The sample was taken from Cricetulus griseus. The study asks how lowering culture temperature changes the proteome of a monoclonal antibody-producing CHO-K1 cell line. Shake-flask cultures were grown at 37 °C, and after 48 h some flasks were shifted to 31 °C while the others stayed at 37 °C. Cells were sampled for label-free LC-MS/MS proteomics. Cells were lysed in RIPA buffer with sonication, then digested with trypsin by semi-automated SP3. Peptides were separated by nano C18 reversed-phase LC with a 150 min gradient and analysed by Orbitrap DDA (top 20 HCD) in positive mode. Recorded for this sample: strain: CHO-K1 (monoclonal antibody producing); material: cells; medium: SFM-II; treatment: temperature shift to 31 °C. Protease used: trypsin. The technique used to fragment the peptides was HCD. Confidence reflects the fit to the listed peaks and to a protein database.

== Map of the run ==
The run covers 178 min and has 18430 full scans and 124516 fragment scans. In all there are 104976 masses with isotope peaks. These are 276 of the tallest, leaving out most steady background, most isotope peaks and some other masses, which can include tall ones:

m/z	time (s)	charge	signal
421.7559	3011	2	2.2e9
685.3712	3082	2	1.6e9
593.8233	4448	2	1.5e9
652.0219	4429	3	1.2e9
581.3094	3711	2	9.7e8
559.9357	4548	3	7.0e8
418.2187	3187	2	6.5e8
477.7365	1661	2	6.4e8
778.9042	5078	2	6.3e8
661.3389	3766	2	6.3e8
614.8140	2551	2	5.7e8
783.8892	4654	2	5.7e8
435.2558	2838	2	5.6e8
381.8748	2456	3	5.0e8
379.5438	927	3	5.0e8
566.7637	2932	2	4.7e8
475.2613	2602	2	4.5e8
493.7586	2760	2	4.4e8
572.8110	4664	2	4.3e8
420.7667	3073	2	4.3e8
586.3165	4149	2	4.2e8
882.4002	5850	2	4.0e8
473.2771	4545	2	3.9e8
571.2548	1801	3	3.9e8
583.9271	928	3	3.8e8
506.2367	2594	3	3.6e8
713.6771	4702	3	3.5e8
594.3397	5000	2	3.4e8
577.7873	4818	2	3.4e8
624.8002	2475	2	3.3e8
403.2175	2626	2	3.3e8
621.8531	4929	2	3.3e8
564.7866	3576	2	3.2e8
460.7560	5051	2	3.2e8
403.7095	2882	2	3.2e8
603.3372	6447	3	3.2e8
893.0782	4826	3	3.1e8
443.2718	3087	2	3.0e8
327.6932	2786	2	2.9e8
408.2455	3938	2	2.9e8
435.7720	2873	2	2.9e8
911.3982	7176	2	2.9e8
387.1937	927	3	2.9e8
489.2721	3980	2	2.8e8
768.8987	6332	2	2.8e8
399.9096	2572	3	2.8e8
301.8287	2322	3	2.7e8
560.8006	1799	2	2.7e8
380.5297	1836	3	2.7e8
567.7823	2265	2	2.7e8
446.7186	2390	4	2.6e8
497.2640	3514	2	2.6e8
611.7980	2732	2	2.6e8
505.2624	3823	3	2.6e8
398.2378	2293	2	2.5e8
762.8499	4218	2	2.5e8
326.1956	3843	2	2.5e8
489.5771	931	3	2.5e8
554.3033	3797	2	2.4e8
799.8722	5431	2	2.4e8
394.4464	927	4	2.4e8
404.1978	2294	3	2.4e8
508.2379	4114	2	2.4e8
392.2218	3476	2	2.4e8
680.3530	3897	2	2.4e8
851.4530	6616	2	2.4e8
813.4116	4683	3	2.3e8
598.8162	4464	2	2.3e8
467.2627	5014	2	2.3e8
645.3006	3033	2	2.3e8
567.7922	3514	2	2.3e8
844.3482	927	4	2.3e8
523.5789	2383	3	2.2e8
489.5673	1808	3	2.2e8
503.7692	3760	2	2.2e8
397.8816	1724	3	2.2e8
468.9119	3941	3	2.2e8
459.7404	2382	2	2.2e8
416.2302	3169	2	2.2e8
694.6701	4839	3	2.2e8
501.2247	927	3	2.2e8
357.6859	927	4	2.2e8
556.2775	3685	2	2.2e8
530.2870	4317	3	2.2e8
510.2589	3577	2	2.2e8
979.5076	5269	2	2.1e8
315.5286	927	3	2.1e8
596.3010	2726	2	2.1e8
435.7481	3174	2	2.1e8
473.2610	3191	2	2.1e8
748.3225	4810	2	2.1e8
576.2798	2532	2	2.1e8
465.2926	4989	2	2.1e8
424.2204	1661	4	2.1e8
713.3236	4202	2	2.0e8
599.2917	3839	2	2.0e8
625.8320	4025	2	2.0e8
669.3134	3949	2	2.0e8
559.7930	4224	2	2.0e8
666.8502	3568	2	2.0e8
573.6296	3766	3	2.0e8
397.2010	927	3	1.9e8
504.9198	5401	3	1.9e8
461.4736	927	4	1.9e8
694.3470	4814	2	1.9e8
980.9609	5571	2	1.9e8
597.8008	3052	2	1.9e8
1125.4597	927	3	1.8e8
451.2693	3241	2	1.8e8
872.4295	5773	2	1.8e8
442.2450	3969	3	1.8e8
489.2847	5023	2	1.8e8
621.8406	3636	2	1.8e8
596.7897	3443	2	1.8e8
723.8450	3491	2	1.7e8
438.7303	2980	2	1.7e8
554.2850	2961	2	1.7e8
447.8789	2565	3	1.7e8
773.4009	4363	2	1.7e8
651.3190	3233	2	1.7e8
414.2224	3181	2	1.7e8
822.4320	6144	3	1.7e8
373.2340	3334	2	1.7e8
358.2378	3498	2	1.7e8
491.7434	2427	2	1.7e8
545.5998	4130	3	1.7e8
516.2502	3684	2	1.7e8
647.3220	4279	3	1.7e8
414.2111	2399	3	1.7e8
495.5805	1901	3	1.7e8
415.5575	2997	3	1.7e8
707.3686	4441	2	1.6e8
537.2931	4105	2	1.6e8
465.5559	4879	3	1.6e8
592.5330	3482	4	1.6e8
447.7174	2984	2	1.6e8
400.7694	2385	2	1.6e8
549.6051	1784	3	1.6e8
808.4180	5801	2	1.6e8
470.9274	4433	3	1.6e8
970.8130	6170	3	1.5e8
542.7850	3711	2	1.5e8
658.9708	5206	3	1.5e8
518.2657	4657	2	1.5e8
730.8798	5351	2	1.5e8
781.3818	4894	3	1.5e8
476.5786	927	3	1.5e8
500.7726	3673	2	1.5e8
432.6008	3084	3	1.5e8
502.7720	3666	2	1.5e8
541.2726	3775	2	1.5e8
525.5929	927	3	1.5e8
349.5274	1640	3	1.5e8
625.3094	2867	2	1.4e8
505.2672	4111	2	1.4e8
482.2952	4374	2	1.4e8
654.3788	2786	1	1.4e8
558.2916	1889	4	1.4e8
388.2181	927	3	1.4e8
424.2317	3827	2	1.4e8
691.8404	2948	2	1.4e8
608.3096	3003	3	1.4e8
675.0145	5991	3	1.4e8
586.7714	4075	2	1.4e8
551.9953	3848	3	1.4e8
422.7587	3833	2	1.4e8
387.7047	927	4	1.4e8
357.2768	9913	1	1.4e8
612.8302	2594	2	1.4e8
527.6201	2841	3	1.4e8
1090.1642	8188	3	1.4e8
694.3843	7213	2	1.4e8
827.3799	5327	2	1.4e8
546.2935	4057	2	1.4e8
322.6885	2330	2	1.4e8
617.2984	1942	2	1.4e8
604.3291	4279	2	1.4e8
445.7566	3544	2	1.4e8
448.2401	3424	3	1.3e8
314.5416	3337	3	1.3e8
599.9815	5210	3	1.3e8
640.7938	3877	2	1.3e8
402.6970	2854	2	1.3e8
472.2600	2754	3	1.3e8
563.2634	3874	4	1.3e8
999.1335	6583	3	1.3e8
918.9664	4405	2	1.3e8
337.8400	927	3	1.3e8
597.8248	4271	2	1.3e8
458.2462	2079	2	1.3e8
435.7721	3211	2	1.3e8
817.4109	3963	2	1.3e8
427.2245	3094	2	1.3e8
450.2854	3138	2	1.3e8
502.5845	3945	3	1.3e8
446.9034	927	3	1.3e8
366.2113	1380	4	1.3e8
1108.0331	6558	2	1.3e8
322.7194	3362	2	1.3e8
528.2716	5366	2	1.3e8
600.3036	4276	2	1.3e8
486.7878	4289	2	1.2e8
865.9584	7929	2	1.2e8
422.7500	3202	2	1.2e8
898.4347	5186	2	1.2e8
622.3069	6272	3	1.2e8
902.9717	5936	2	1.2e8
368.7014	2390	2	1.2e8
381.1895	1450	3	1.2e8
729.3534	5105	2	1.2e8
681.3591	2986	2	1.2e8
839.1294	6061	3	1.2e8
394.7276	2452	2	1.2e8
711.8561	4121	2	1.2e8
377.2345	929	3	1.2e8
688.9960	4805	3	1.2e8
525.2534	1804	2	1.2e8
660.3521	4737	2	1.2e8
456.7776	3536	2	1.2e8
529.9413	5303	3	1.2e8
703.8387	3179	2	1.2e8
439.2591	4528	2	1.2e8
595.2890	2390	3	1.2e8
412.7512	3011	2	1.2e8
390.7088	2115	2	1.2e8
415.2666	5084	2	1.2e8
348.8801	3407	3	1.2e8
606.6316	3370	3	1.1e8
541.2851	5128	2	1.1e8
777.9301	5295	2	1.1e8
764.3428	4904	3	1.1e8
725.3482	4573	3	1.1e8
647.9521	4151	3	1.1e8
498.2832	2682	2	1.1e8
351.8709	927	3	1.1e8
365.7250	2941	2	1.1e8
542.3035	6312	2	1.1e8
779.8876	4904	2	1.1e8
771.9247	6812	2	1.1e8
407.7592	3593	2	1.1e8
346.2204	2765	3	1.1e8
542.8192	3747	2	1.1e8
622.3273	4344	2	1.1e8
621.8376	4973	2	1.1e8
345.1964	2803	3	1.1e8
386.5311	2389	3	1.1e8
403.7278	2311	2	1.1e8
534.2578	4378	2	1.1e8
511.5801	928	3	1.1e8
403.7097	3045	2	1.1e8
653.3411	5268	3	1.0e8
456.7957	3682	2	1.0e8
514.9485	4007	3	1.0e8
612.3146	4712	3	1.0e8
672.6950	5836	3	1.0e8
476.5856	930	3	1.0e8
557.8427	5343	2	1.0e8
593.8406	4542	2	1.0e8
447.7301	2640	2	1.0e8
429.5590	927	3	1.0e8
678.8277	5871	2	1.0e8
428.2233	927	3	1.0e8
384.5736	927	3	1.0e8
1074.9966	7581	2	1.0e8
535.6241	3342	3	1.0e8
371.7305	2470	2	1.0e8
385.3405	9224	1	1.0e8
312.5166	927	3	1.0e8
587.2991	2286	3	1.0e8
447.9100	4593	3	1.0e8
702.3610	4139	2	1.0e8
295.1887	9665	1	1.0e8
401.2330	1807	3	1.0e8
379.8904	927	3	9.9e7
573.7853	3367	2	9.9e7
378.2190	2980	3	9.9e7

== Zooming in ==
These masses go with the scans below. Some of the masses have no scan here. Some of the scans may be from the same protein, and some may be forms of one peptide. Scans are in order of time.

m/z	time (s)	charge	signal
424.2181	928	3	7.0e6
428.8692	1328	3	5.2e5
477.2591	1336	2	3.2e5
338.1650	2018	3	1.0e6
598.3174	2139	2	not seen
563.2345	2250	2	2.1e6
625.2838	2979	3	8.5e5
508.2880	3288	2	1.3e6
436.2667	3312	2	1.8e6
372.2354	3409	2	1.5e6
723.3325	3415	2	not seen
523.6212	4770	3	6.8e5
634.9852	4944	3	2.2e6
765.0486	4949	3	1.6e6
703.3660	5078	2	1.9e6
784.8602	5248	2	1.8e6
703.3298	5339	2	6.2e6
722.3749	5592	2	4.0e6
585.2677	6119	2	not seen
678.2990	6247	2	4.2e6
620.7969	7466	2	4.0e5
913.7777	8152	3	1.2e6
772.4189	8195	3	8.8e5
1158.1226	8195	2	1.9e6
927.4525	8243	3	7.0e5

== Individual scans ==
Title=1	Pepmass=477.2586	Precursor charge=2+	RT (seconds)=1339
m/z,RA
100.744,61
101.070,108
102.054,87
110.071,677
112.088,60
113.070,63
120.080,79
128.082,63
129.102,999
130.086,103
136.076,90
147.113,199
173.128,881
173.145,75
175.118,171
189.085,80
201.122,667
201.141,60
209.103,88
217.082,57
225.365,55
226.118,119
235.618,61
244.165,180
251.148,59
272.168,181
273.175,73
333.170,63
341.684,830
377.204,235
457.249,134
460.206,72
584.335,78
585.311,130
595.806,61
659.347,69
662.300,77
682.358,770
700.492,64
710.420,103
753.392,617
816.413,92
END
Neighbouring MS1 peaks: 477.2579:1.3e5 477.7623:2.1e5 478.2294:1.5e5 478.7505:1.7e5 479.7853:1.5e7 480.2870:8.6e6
Peptide matches:
1. TVAPQNAPR (confidence 99%)
Protein: Bcl-2-associated transcription factor 1-like isoform X2 (LOC100764824, A0A9J7G3Q4)
Peak annotations:
y1+: 175.118
y2+: 272.168
y4+: 457.249
y5+: 585.311
y6++: 341.684
y7+: 753.392
y7++: 377.204
b2+: 201.122
b7+: 682.358
y6-NH3++: 333.170
a2+: 173.128
a3+: 244.165
int. PQ: 226.118
imm. Q: 101.070

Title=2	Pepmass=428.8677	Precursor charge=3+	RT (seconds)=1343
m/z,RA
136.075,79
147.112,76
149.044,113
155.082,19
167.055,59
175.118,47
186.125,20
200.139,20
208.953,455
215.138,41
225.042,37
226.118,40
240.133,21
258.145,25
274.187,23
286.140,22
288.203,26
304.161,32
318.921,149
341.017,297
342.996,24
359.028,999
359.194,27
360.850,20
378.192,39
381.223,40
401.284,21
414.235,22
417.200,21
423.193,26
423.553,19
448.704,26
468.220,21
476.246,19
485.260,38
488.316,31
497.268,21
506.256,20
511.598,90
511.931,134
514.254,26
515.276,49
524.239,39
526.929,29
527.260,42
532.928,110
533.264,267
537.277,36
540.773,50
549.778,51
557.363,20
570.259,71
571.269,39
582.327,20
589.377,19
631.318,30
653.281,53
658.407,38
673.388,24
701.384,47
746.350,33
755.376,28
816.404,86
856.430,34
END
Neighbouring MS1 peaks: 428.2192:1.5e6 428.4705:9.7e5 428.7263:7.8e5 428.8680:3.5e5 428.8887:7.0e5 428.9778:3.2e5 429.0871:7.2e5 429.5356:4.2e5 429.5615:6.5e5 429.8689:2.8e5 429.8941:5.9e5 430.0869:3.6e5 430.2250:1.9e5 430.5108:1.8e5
Peptide matches:
1. GPQNAADSYPHK (confidence 90%)
Protein: Pleiotropic regulator 1 (Plrg1, A0A8C2M149)
Peak annotations:
y1+: 147.112
y3+: 381.223
y5+: 631.318
y6+: 746.350
b2+: 155.082
b5+: 468.220
y4-NH3+: 527.260
precursor-NH3+++: 423.193
imm. Y: 136.075

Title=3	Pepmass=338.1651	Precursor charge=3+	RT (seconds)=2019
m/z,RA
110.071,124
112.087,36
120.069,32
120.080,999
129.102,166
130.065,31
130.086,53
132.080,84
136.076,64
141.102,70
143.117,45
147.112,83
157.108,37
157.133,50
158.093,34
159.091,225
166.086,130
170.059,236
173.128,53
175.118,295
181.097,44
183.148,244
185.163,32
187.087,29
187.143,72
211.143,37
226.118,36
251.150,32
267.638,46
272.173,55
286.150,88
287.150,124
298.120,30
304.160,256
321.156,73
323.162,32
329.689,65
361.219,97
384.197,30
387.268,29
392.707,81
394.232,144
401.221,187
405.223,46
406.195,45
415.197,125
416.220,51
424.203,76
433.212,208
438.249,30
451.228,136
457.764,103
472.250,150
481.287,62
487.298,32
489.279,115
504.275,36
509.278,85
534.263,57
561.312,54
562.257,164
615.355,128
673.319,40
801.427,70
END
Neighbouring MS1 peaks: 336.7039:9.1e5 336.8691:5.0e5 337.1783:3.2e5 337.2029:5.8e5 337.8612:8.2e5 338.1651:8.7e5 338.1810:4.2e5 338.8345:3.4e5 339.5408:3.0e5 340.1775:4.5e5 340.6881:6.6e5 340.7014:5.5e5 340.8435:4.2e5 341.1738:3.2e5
Peptide matches:
1. FREEFER (confidence 95%)
Protein: Phytanoyl-CoA dioxygenase, peroxisomal (Phyh, G3GVQ7)
Peak annotations:
y1+: 175.118
y2+: 304.160
y3+: 451.228
y3++: 226.118
b4+: 562.257
y1-H2O+: 157.108
y1-NH3+: 158.093
y2-H2O+: 286.150
y6-H2O++: 424.203
b2-NH3+: 287.150
a3+: 405.223
a4+: 534.263
imm. R-NH3: 112.087
imm. F: 120.080

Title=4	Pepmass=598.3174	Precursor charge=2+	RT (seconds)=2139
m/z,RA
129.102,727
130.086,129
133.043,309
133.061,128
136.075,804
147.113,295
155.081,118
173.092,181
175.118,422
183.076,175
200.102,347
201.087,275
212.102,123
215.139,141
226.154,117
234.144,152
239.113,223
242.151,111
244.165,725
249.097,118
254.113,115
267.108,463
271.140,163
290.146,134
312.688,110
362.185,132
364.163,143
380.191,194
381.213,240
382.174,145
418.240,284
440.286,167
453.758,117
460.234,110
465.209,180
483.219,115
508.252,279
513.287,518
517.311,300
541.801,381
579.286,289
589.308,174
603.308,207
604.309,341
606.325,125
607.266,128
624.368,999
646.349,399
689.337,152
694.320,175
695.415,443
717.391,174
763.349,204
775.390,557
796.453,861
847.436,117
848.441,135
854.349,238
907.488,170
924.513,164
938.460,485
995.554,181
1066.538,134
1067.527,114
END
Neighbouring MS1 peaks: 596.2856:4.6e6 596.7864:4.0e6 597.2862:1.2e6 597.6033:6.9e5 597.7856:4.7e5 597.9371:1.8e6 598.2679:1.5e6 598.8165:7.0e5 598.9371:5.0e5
Peptide matches:
1. EAAQTAPSPVPK (confidence 99%)
Protein: G1/S-specific cyclin-D3 (I79_013309, G3HR48)
Peak annotations:
y1+: 147.113
y2+: 244.165
y4+: 440.286
y6+: 624.368
y6++: 312.688
y7+: 695.415
y8+: 796.453
y9+: 924.513
y10+: 995.554
b2+: 201.087
y1-H2O+: 129.102
y1-NH3+: 130.086
y2-H2O+: 226.154
y9-NH3+: 907.488
y9-H2O++: 453.758
b2-H2O+: 183.076
b3-H2O+: 254.113
b4-H2O+: 382.174
b5-H2O+: 483.219
a2+: 173.092
precursor-H2O++: 589.308
int. AAQ: 271.140
int. PSPV: 381.213
Further peaks fit a co-eluting peptide: HELQANC(cam)YEEVKDR (3+), giving y1+ 175.118, b2+ 267.108, y2+ 290.146, b3+ 380.191, y3+ 418.240, b4+ 508.252, y4+ 517.311, b5+ 579.286, y5+ 646.349, y6+ 775.390, y7+ 938.460

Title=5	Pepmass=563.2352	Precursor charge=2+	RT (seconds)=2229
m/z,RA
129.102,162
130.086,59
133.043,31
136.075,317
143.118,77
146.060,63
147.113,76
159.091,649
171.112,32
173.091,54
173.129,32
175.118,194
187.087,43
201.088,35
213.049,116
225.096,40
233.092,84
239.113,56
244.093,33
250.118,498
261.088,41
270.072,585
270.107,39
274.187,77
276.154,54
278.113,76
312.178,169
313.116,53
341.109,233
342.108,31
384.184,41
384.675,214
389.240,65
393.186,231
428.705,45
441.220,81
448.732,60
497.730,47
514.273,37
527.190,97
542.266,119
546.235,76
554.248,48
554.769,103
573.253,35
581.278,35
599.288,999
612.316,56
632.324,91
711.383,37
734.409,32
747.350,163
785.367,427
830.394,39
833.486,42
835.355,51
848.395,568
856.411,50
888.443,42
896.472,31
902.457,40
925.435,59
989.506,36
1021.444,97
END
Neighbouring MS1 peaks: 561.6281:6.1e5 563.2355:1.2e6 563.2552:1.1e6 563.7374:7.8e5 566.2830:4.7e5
Peptide matches:
1. DN(-nh3)GAWGTEHR (confidence 70%)
Protein: Galectin-1 (LGALS1, P48538), if the peptide is right
Peak annotations:
y1+: 175.118
y2+: 312.178
y3+: 441.220
y4+: 542.266
y5+: 599.288
y6+: 785.367
y6++: 393.186
y7+: 856.411
y7++: 428.705
b2+: 213.049
b3+: 270.072
b4+: 341.109
b5+: 527.190
y5-H2O+: 581.278
y6-H2O++: 384.184
y6-NH3++: 384.675
a4+: 313.116
imm. W: 159.091

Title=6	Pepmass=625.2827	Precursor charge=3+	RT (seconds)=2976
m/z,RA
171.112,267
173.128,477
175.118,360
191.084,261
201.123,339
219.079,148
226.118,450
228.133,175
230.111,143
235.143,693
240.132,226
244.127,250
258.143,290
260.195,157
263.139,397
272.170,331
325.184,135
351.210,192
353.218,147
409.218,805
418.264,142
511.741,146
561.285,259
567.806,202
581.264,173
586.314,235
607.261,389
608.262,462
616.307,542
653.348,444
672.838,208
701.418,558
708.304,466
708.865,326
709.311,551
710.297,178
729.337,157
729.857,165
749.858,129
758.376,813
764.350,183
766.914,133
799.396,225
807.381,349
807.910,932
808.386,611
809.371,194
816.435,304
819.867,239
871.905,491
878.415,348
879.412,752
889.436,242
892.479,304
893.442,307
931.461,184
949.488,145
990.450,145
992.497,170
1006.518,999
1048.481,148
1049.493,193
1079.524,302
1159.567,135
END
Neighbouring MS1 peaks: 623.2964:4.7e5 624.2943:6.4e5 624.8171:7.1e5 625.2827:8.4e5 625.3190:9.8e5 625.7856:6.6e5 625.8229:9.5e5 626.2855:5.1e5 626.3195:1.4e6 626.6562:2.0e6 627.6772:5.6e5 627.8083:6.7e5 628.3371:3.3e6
Peptide matches:
1. MSQAC(cam)HEVDDPSVTGLK (confidence 99%)
Protein: Tetratricopeptide repeat domain 39C (Ttc39c, A0A8C2MXH9)
Peak annotations:
y2+: 260.195
y4+: 418.264
y7+: 701.418
y7++: 351.210
y8+: 816.435
y9+: 931.461
y11+: 1159.567
y14++: 764.350
y16++: 871.905
b2+: 219.079
y4-NH3++: 201.123
y15-NH3++: 819.867
a2+: 191.084

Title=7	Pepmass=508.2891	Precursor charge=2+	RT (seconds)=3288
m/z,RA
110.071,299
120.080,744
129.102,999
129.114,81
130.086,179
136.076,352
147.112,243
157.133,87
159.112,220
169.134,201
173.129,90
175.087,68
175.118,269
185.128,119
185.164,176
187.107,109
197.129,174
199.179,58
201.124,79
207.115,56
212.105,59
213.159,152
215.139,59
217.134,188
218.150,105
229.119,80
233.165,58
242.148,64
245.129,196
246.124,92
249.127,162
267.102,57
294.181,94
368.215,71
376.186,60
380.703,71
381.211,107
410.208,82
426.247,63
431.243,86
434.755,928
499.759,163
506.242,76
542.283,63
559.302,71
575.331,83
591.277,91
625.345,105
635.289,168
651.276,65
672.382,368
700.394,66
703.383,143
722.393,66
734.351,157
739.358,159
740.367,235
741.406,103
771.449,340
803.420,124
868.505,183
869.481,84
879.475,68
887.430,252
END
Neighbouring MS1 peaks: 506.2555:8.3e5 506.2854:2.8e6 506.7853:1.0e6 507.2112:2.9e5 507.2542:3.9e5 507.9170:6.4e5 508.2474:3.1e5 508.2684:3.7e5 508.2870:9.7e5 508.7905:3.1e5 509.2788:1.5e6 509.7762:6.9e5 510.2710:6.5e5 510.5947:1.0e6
Peptide matches:
1. FPVIQHFK (confidence 99%)
Protein: Serine/threonine-protein phosphatase 2A activator (Ptpa, A0A8C2N2J1)
Peak annotations:
y1+: 147.112
y2+: 294.181
y3+: 431.243
y4+: 559.302
y5+: 672.382
y6+: 771.449
y7+: 868.505
y7++: 434.755
b2+: 245.129
b6+: 722.393
b7+: 869.481
y1-H2O+: 129.102
y1-NH3+: 130.086
y7-NH3++: 426.247
a2+: 217.134
int. PVIQH: 575.331
imm. H: 110.071
imm. F: 120.080

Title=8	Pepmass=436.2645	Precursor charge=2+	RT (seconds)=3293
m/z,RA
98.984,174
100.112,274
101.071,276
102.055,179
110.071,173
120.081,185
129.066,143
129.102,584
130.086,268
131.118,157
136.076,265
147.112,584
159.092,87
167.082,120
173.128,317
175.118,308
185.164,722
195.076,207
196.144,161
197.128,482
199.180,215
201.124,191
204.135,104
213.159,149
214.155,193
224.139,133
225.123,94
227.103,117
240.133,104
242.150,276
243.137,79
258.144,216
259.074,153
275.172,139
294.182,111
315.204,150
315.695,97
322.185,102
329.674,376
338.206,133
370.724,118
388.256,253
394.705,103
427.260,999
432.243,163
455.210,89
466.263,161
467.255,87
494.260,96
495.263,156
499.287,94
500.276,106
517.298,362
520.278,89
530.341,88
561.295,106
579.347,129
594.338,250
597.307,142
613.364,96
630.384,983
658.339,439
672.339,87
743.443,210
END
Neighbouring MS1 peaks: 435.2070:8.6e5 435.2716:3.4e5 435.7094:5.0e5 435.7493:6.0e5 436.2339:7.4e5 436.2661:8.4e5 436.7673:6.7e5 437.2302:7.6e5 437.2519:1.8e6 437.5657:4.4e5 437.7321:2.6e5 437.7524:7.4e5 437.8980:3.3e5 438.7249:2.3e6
Peptide matches:
1. QLLELQK (confidence 85%)
2. QLLEIQK (confidence 10%)
These differ only by I and L, which have the same mass.
Protein: Snurportin-1 (Snupn, A0A8C2LGB4)
Peak annotations for the first candidate:
y1+: 147.112
y2+: 275.172
y3+: 388.256
y4+: 517.298
y5+: 630.384
y5++: 315.695
b2+: 242.150
y1-H2O+: 129.102
y1-NH3+: 130.086
y2-NH3+: 258.144
y4-H2O+: 499.287
y4-NH3+: 500.276
b2-H2O+: 224.139
b2-NH3+: 225.123
b3-NH3+: 338.206
b4-H2O+: 466.263
b5-H2O+: 579.347
a1+: 101.071
a2+: 214.155
precursor-H2O++: 427.260
imm. E: 102.055

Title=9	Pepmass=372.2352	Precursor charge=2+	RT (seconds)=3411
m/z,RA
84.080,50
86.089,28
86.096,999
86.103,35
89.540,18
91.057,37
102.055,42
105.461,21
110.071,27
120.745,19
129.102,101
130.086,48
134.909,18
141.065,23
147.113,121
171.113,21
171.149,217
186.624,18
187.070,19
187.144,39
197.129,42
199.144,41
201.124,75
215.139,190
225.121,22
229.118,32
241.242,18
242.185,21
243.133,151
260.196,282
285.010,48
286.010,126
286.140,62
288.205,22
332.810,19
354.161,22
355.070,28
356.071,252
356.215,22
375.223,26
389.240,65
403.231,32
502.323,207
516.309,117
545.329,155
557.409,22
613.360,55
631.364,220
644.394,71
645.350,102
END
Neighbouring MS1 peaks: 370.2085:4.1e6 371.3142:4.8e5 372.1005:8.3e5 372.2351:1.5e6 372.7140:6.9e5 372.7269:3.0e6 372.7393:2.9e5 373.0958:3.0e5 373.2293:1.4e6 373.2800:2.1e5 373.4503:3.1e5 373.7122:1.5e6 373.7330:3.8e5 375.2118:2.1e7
Peptide matches:
1. VVGIDLK (confidence 95%)
Protein: Ferroptosis suppressor protein 1 (Aifm2, A0A9J7EVD9)
Peak annotations:
y1+: 147.113
y2+: 260.196
y3+: 375.223
y5+: 545.329
y6+: 644.394
b2+: 199.144
y1-H2O+: 129.102
y1-NH3+: 130.086
y2-H2O+: 242.185
a2+: 171.149
int. GI: 171.113
int. ID-CO: 201.124
int. ID: 229.118
int. GID: 286.140
imm. K-NH3: 84.080
imm. L/I: 86.096

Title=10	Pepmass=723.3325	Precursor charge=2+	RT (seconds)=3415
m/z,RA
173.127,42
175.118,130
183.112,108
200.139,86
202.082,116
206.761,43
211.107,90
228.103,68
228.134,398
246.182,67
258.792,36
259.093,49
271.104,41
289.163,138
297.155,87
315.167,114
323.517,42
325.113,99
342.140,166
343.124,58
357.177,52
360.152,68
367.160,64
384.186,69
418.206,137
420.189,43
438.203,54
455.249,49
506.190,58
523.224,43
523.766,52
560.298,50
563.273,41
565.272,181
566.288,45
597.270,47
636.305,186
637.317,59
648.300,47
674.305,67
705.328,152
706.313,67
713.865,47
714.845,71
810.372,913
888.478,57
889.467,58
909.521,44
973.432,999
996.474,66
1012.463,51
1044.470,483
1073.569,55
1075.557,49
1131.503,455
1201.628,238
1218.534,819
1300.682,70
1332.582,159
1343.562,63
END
Peptide matches:
1. INSSAYSSAFENR (confidence 99%)
Protein: Ferroptosis suppressor protein 1 (Aifm2, A0A9J7EVD9)
Peak annotations:
y1+: 175.118
y2+: 289.163
y3+: 418.206
y4+: 565.272
y8+: 973.432
y9+: 1044.470
y10+: 1131.503
y11+: 1218.534
y12+: 1332.582
b2+: 228.134
b3+: 315.167
b6+: 636.305
b8+: 810.372
b2-NH3+: 211.107
b3-H2O+: 297.155
b4-H2O+: 384.186
b7-H2O+: 705.328
b7-NH3+: 706.313
a2+: 200.139
int. NS: 202.082
int. NSSA: 360.152

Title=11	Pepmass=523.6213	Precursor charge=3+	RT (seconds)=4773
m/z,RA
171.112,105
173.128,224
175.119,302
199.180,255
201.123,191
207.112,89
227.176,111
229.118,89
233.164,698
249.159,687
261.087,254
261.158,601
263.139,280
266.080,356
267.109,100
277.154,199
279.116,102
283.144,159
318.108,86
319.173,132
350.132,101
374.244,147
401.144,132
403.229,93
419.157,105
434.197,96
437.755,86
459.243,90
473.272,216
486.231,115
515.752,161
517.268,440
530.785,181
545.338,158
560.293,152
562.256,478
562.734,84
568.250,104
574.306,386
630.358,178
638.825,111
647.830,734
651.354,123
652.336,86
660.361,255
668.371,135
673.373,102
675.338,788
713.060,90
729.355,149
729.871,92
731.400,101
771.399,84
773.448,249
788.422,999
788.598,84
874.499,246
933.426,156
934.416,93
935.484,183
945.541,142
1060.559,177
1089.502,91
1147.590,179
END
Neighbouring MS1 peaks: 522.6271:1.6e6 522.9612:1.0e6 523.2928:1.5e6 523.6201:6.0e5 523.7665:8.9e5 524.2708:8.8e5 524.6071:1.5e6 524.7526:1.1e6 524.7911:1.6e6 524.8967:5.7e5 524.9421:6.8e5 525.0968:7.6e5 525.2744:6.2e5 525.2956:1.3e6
Peptide matches: unassigned

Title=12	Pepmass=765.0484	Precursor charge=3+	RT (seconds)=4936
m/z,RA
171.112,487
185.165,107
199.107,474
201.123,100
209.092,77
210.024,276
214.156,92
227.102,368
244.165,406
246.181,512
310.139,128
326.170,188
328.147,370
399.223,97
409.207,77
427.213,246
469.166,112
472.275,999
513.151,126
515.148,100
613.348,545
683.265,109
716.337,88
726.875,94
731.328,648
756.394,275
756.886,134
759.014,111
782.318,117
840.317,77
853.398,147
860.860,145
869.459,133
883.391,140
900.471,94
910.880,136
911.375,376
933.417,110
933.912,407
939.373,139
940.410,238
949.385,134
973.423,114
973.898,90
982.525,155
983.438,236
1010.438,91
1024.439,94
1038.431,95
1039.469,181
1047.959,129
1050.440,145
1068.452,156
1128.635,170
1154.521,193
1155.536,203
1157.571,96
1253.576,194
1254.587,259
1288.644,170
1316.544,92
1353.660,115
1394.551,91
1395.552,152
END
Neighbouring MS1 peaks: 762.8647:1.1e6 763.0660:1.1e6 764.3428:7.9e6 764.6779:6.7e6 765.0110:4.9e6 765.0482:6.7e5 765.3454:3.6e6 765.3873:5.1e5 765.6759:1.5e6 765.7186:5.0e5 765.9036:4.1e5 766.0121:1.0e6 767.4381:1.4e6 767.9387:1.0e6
Peptide matches:
1. QPPPDSSEETPPATQNFIIPK (confidence 60%)
Protein: Serine/threonine-protein phosphatase 2A activator (Ptpa, A0A8C2N2J1), if the peptide is right
Peak annotations:
y2+: 244.165
y10+: 1128.635
y11++: 613.348
b10+: 1068.452
y8-NH3++: 472.275
b2-NH3+: 209.092
b9-H2O+: 949.385
b10-H2O+: 1050.440
b13-NH3+: 1316.544
int. PPD: 310.139

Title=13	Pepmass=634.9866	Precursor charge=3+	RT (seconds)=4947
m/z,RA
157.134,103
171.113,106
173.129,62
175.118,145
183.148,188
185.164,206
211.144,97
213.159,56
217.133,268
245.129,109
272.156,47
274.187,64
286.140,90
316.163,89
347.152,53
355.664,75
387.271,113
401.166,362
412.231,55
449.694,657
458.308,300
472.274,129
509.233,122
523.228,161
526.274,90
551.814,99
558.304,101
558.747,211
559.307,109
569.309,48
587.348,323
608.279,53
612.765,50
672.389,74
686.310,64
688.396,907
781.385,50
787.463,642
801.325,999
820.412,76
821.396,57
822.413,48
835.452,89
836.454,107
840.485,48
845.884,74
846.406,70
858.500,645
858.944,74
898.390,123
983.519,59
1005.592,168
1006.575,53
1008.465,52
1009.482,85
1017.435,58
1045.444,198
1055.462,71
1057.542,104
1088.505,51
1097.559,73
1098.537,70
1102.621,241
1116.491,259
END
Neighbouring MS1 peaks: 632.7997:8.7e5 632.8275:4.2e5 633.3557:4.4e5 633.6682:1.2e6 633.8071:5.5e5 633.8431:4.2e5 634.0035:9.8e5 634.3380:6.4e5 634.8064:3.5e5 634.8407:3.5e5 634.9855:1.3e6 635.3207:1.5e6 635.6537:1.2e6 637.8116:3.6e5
Peptide matches:
1. RPSANC(cam)DPFAVTEAIVR (confidence 99%)
Protein: Glutamine synthetase (Glul, A0A9J7JS16)
Peak annotations:
y1+: 175.118
y2+: 274.187
y3+: 387.271
y4+: 458.308
y5+: 587.348
y6+: 688.396
y7+: 787.463
y8+: 858.500
y10+: 1102.621
y10++: 551.814
b4+: 412.231
b5+: 526.274
b6+: 686.310
b7+: 801.325
b7++: 401.166
b8+: 898.390
b8++: 449.694
b9+: 1045.444
b9++: 523.228
b10+: 1116.491
b10++: 558.747
b11++: 608.279
y8-H2O+: 840.485
int. AV: 171.113
int. IV-CO: 185.164
int. IV: 213.159
int. PF-CO: 217.133
int. PF: 245.129
int. PFA: 316.163

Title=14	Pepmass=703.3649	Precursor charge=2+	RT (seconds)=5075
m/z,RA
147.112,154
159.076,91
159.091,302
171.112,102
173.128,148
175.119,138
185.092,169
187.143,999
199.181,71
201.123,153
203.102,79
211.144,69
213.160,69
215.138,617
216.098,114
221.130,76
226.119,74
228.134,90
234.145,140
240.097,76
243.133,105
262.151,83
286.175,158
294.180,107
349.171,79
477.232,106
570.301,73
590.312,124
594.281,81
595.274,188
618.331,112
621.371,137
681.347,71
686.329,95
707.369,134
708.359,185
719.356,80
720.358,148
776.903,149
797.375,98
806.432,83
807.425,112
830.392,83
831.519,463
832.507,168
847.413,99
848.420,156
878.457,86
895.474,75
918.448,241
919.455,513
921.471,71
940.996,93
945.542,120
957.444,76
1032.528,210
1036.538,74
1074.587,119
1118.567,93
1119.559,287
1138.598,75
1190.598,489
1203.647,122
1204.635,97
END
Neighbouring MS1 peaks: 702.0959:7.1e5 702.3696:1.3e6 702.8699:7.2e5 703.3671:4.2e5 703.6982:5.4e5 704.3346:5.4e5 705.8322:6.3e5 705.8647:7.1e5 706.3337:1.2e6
Peptide matches:
1. TTEENPIFVISR (confidence 90%)
Protein: Serine/threonine-protein kinase TBK1 (LOC100770091, A0A8C2LUS8)
Peak annotations:
y1+: 175.119
y2+: 262.151
y5+: 621.371
y7+: 831.519
y8+: 945.542
y9+: 1074.587
y10+: 1203.647
b2+: 203.102
b2-H2O+: 185.092
Further peaks fit a co-eluting peptide: TLASLAQELQDSK (2+), giving y1+ 147.112, b2+ 215.138, y2+ 234.145, b3+ 286.175, y3+ 349.171, y4+ 477.232, y5+ 590.312, y6+ 719.356, y7+ 847.413, y8+ 918.448, y10+ 1118.567

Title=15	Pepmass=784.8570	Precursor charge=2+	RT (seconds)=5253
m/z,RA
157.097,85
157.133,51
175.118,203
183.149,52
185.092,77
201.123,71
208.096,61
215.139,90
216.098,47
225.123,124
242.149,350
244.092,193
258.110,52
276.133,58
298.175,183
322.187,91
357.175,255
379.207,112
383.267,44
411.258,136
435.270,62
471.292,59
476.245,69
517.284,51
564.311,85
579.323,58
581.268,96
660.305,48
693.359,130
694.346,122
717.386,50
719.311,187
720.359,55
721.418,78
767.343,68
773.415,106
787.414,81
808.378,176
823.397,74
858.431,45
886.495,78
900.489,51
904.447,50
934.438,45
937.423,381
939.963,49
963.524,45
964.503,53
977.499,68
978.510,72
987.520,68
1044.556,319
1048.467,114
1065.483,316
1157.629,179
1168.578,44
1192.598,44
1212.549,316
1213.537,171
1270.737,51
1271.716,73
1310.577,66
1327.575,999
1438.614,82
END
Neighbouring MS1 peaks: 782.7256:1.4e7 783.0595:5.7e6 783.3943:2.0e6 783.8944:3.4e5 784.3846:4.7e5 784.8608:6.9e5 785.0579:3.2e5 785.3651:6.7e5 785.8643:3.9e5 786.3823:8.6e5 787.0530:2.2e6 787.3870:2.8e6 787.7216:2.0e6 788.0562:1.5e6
Peptide matches:
1. IQDFQEDEELFR (confidence 90%)
Protein: Phytanoyl-CoA dioxygenase, peroxisomal (Phyh, G3GVQ7)
Peak annotations:
y1+: 175.118
y2+: 322.187
y3+: 435.270
y4+: 564.311
y5+: 693.359
y6+: 808.378
y7+: 937.423
y8+: 1065.483
y9+: 1212.549
y10+: 1327.575
b2+: 242.149
b3+: 357.175
y11-NH3+: 1438.614
y11-H2O++: 719.311
b2-NH3+: 225.123
int. QD-CO: 216.098
int. QD: 244.092
int. QE: 258.110
int. FQ: 276.133
Further peaks fit a co-eluting peptide: SPILLGSLAHQIYR (2+), giving b2+ 185.092, b3+ 298.175, b4+ 411.258, y4+ 579.323, y6+ 787.414, y9+ 1044.556

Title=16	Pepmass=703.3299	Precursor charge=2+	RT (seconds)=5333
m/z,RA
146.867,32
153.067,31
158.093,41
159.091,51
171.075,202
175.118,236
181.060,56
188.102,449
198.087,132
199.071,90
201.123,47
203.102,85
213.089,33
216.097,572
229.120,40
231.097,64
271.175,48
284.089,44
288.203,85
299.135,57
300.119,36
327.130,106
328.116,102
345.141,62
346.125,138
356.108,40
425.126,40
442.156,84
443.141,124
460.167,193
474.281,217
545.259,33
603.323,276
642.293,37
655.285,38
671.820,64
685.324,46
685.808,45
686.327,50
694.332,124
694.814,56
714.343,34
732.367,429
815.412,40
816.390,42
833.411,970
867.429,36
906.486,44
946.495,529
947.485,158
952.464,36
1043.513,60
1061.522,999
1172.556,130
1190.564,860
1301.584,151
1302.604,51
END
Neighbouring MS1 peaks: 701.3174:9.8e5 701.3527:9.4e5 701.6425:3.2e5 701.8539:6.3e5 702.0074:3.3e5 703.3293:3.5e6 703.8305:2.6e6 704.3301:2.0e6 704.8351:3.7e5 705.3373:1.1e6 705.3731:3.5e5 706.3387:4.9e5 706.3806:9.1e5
Peptide matches:
1. NTEDLTEEWLR (confidence 99%)
Protein: Glia maturation factor (Gmfb, A0A9J7J577)
Peak annotations:
y1+: 175.118
y2+: 288.203
y3+: 474.281
y4+: 603.323
y5+: 732.367
y6+: 833.411
y7+: 946.495
y8+: 1061.522
y9+: 1190.564
b2+: 216.097
b3+: 345.141
b4+: 460.167
y1-NH3+: 158.093
y2-NH3+: 271.175
y6-NH3+: 816.390
y8-H2O+: 1043.513
y9-H2O+: 1172.556
b2-H2O+: 198.087
b2-NH3+: 199.071
b3-H2O+: 327.130
b3-NH3+: 328.116
b4-H2O+: 442.156
b4-NH3+: 443.141
a2+: 188.102
precursor-H2O++: 694.332
precursor-NH3++: 694.814
int. TE-CO: 203.102
int. TE: 231.097
int. TED: 346.125
imm. W: 159.091

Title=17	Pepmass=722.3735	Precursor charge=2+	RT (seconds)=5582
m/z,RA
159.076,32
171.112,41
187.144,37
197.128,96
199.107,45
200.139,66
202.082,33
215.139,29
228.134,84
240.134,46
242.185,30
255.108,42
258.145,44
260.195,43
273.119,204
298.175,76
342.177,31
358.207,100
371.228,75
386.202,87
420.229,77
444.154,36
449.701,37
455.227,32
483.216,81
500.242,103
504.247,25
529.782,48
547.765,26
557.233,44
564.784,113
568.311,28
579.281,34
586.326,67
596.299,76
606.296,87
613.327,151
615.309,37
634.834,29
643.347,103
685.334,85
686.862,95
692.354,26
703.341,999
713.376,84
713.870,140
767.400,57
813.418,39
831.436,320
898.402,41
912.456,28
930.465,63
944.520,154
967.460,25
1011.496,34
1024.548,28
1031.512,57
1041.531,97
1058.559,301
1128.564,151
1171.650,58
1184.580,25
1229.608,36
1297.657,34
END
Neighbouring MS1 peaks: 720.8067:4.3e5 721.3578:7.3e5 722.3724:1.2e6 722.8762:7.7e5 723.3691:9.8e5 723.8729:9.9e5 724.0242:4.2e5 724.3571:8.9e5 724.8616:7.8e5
Peptide matches:
1. ASNLNLKPGEC(cam)LK (confidence 90%)
Protein: Galectin-1 (LGALS1, P48538)
Peak annotations:
y2+: 260.195
y3+: 420.229
y5+: 606.296
y6+: 703.341
y7+: 831.436
y8+: 944.520
y9+: 1058.559
y9++: 529.782
y10+: 1171.650
y10++: 586.326
y11++: 643.347
y12++: 686.862
b2+: 159.076
b3+: 273.119
b4+: 386.202
b5+: 500.242
b6+: 613.327
b10+: 1024.548
b11+: 1184.580
b12+: 1297.657
y2-H2O+: 242.185
y6-H2O+: 685.334
y7-H2O+: 813.418
y9-NH3+: 1041.531
y11-NH3++: 634.834
b3-H2O+: 255.108
b5-NH3+: 483.216
b6-NH3+: 596.299
a4+: 358.207
precursor-H2O++: 713.376
precursor-NH3++: 713.870
int. NL-CO: 200.139
int. SN: 202.082
int. NL: 228.134
int. NLN: 342.177
int. PGEC(cam): 444.154
int. PGEC(cam)L: 557.233

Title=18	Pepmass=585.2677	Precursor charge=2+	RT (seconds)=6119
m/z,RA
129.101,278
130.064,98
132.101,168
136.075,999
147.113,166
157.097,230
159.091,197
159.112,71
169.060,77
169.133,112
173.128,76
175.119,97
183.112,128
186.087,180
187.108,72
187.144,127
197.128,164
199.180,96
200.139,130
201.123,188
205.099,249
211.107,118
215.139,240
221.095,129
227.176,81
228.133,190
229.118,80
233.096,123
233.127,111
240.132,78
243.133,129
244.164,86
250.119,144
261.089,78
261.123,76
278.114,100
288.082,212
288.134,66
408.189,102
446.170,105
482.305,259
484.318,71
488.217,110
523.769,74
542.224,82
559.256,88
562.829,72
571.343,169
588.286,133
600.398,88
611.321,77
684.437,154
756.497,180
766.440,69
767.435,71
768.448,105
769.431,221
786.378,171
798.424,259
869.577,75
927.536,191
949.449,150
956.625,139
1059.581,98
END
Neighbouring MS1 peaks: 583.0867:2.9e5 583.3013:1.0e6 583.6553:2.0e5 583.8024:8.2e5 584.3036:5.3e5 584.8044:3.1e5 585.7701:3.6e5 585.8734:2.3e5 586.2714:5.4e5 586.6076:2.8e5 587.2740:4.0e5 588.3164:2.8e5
Peptide matches:
1. LNMEAINYMA (confidence 75%)
Protein: Galectin-1 (LGALS1, P48538), if the peptide is right
Peak annotations:
y2+: 221.095
b2+: 228.133
b4+: 488.217
b5+: 559.256
b7+: 786.378
b8+: 949.449
b2-NH3+: 211.107
b5-NH3+: 542.224
a2+: 200.139
int. NMEA: 446.170
imm. Y: 136.075

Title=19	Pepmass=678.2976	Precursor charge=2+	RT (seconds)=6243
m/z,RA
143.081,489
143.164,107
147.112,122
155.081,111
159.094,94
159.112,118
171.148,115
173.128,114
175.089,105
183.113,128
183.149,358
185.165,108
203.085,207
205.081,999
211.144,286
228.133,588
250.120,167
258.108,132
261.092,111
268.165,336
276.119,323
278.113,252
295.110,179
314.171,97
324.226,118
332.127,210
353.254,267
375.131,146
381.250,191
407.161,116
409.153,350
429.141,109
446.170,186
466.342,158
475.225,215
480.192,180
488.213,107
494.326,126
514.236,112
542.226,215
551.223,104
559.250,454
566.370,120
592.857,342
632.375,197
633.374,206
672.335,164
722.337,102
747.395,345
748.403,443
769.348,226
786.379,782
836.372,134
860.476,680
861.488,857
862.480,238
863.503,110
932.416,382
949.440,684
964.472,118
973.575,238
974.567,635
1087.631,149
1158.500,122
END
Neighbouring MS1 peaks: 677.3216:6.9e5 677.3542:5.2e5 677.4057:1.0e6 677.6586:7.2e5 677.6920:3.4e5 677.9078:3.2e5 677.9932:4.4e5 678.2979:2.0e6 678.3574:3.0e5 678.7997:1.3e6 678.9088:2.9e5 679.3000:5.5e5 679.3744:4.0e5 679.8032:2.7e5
Peptide matches:
1. LNMEAINYMAAD (confidence 99%)
Protein: Galectin-1 (LGALS1, P48538)
Peak annotations:
y2+: 205.081
y3+: 276.119
y4+: 407.161
b2+: 228.133
b4+: 488.213
b5+: 559.250
b6+: 672.335
b7+: 786.379
b8+: 949.440
y3-H2O+: 258.108
b5-NH3+: 542.226
b7-NH3+: 769.348
b8-NH3+: 932.416
int. EAI: 314.171
int. MEA: 332.127
int. NME: 375.131
int. NYM: 409.153
int. NMEA: 446.170
int. NYMA: 480.192

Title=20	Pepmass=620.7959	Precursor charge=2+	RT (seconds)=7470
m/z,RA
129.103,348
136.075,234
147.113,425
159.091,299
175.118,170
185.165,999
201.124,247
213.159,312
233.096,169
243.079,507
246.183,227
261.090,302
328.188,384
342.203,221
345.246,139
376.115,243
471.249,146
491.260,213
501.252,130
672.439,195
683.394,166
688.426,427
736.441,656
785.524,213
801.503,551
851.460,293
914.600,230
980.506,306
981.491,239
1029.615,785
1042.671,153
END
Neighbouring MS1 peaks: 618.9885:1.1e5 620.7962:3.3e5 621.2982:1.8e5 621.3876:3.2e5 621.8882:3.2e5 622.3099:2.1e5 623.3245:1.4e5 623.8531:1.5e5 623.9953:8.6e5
Peptide matches:
1. (ac)-SMEDPFFVVK (confidence 99%)
Protein: Syntaxin-6 (Stx6, A0A9J7GY95)
Peak annotations:
y1+: 147.113
y2+: 246.183
y3+: 345.246
y6+: 736.441
y7+: 851.460
y8+: 980.506
b2+: 261.090
y1-H2O+: 129.103
b2-H2O+: 243.079
a2+: 233.096
int. MED: 376.115
Further peaks fit a co-eluting peptide: VLDLIEVLVTK (2+), giving b2+ 213.159, b3+ 328.188, b6+ 683.394, y6+ 688.426, y7+ 801.503, y9+ 1029.615

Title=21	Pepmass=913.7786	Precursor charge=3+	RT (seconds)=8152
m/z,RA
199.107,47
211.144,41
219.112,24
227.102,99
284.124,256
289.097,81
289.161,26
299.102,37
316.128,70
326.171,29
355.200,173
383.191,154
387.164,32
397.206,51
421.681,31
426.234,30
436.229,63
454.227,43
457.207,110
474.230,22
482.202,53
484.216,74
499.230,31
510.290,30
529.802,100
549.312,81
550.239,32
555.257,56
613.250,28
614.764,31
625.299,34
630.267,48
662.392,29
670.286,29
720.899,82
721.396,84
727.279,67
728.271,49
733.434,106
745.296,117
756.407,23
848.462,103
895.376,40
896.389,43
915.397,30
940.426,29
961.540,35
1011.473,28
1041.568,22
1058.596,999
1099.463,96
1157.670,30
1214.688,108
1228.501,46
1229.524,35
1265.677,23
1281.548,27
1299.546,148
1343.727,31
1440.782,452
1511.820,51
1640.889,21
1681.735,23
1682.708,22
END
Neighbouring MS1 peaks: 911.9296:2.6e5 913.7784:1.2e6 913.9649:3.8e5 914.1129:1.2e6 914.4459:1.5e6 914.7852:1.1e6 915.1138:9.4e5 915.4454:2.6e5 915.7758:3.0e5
Peptide matches:
1. QC(cam)PIMDPAWEAPEGVPIDAIIFGGR (confidence 99%)
Protein: Phosphoenolpyruvate carboxykinase [GTP], mitochondrial (A0A8C2QNK4)
Peak annotations:
y3+: 289.161
y4+: 436.229
y5+: 549.312
y6+: 662.392
y7+: 733.434
y8+: 848.462
y9+: 961.540
y10+: 1058.596
y10++: 529.802
y11+: 1157.670
y12+: 1214.688
y13+: 1343.727
y14+: 1440.782
y14++: 720.899
y15+: 1511.820
y15++: 756.407
y16+: 1640.889
b2+: 289.097
b4+: 499.230
b5+: 630.267
b6+: 745.296
b9+: 1099.463
b10+: 1228.501
b11+: 1299.546
b15+: 1681.735
y10-NH3+: 1041.568
b4-NH3+: 482.202
b5-NH3+: 613.250
b6-H2O+: 727.279
b6-NH3+: 728.271
b8-H2O+: 895.376
b11-H2O+: 1281.548
int. PE-CO: 199.107
int. PI: 211.144
int. PE: 227.102
int. DPA: 284.124
int. WE: 316.128
int. PID: 326.171
int. PEGV: 383.191
int. AWE: 387.164
int. PIDA: 397.206
int. PIMD: 457.207
int. PAWE: 484.216
int. PIDAI: 510.290
int. PAWEA: 555.257
int. PIMDPA: 625.299
y14++ isotope: 721.396

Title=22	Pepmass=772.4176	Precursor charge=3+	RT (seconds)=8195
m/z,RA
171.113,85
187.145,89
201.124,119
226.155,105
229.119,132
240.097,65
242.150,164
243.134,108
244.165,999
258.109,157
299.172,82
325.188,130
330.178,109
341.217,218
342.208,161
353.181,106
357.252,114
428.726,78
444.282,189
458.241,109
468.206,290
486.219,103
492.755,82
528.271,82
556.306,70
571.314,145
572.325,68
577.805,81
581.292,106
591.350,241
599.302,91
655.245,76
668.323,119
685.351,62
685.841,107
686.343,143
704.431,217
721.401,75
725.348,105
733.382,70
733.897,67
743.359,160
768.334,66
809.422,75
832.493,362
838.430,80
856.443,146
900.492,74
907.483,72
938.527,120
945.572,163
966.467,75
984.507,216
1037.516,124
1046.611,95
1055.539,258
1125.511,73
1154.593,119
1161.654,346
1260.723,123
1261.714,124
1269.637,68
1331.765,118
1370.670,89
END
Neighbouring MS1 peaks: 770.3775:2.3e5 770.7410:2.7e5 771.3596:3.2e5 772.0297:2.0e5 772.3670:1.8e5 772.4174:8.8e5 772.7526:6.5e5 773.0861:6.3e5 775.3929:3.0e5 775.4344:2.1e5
Peptide matches:
1. EGALDLSGLQAVDTIQLFSIPK (confidence 99%)
Protein: Phosphoenolpyruvate carboxykinase [GTP], mitochondrial (A0A8C2QNK4)
Peak annotations:
y2+: 244.165
y3+: 357.252
y4+: 444.282
y5+: 591.350
y6+: 704.431
y7+: 832.493
y8+: 945.572
y9+: 1046.611
y10+: 1161.654
y11+: 1260.723
y12+: 1331.765
b3+: 258.109
b5+: 486.219
b6+: 599.302
b7+: 686.343
b8+: 743.359
b9+: 856.443
b10+: 984.507
b11+: 1055.539
b12+: 1154.593
b13+: 1269.637
b14+: 1370.670
y2-H2O+: 226.155
y10-H2O++: 572.325
y13-H2O++: 721.401
b3-H2O+: 240.097
b4-H2O+: 353.181
b5-H2O+: 468.206
b6-H2O+: 581.292
b7-H2O+: 668.323
b8-H2O+: 725.348
b9-H2O+: 838.430
b11-H2O+: 1037.516
a6+: 571.314
int. GL: 171.113
int. LS: 201.124
int. LD: 229.119
int. LQ: 242.150
int. GLQ: 299.172

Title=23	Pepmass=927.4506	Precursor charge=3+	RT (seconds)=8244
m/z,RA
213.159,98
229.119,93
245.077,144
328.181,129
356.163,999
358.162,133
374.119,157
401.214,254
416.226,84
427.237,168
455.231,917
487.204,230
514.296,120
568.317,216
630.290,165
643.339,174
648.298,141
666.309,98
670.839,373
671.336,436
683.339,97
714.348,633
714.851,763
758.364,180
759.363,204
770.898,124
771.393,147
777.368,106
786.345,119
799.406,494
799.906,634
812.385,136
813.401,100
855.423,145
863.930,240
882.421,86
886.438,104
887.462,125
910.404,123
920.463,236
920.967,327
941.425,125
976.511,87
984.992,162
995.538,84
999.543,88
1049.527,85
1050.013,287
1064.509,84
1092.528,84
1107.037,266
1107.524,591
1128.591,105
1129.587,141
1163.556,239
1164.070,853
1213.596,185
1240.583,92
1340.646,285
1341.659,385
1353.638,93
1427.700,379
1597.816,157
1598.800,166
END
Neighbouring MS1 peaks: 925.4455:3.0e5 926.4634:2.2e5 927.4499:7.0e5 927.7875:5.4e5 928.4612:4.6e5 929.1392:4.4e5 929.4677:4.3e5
Peptide matches:
1. C(pyrocam)LVVLDEELEGISPDELKDELPER (confidence 70%)
Protein: Glia maturation factor (Gmfb, A0A9J7J577), if the peptide is right
Peak annotations:
y3+: 401.214
y4+: 514.296
y5+: 643.339
y6+: 758.364
y8+: 999.543
y9+: 1128.591
y11+: 1340.646
y11++: 670.839
y12+: 1427.700
y12++: 714.348
y13++: 770.898
y14+: 1597.816
y14++: 799.406
y15++: 863.930
y16++: 920.463
y17++: 984.992
y18++: 1049.527
y19++: 1107.037
y20++: 1163.556
b3+: 356.163
b4+: 455.231
b5+: 568.317
b6+: 683.339
b7+: 812.385
b8+: 941.425
b11+: 1240.583
b12+: 1353.638
y15-NH3++: 855.423
a4+: 427.237
int. LV: 213.159
int. LD: 229.119
int. DE: 245.077
int. LDE: 358.162
int. DEE: 374.119
int. LDEE: 487.204
y11++ isotope: 671.336
y12++ isotope: 714.851
y13++ isotope: 771.393
y14++ isotope: 799.906
y16++ isotope: 920.967
y9+ isotope: 1129.587
y11+ isotope: 1341.659

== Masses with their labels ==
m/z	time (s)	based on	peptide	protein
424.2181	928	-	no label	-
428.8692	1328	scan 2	GPQNAADSYPHK	Plrg1
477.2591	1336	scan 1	TVAPQNAPR	Bcl-2-associated transcription factor 1-like isoform X2 (A0A9J7G3Q4)
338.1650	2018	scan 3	FREEFER	Phyh
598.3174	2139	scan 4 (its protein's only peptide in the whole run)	EAAQTAPSPVPK	G1/S-specific cyclin-D3 (G3HR48) (rests on one peptide)
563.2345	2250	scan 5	DN(-nh3)GAWGTEHR (uncertain)	LGALS1, if the peptide is right
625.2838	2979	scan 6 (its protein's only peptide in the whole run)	MSQAC(cam)HEVDDPSVTGLK	Ttc39c (rests on one peptide)
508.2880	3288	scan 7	FPVIQHFK	Ptpa
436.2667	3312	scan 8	QLLELQK	Snupn
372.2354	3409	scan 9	VVGIDLK	Aifm2
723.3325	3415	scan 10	INSSAYSSAFENR	Aifm2
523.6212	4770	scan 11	no label	-
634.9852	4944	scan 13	RPSANC(cam)DPFAVTEAIVR	Glul
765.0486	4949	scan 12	QPPPDSSEETPPATQNFIIPK (uncertain)	Ptpa, if the peptide is right
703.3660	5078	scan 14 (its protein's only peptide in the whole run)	TTEENPIFVISR	Serine/threonine-protein kinase TBK1 (A0A8C2LUS8) (rests on one peptide)
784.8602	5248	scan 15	IQDFQEDEELFR	Phyh
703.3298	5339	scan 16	NTEDLTEEWLR	Gmfb
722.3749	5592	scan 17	ASNLNLKPGEC(cam)LK	LGALS1
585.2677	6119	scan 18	LNMEAINYMA (uncertain)	LGALS1, if the peptide is right
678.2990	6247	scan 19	LNMEAINYMAAD	LGALS1
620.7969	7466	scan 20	(ac)-SMEDPFFVVK	Stx6
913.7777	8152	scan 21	QC(cam)PIMDPAWEAPEGVPIDAIIFGGR	Phosphoenolpyruvate carboxykinase [GTP], mitochondrial (A0A8C2QNK4)
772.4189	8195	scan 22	EGALDLSGLQAVDTIQLFSIPK	Phosphoenolpyruvate carboxykinase [GTP], mitochondrial (A0A8C2QNK4)
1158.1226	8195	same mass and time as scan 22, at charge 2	EGALDLSGLQAVDTIQLFSIPK	Phosphoenolpyruvate carboxykinase [GTP], mitochondrial (A0A8C2QNK4)
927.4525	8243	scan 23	C(pyrocam)LVVLDEELEGISPDELKDELPER (uncertain)	Gmfb, if the peptide is right

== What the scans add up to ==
- Scans 3 and 15: 2 peptides of Phytanoyl-CoA dioxygenase, peroxisomal (Phyh, G3GVQ7). These scans cover residues 81-87 and 121-132 of its 338 residues.
- Scans 9 and 10: 2 peptides of Ferroptosis suppressor protein 1 (Aifm2, A0A9J7EVD9). These scans cover residues 107-113 and 272-284 of its 398 residues.
- Scans 17 and 19: 2 peptides of Galectin-1 (LGALS1, P48538). These scans cover residues 7-19 and 113-124 of its 135 residues. Scans 5 and 18 may belong here too.
- Scans 21 and 22: 2 peptides of Phosphoenolpyruvate carboxykinase [GTP], mitochondrial (A0A8C2QNK4). These scans cover residues 457-481 and 606-627 of its 667 residues.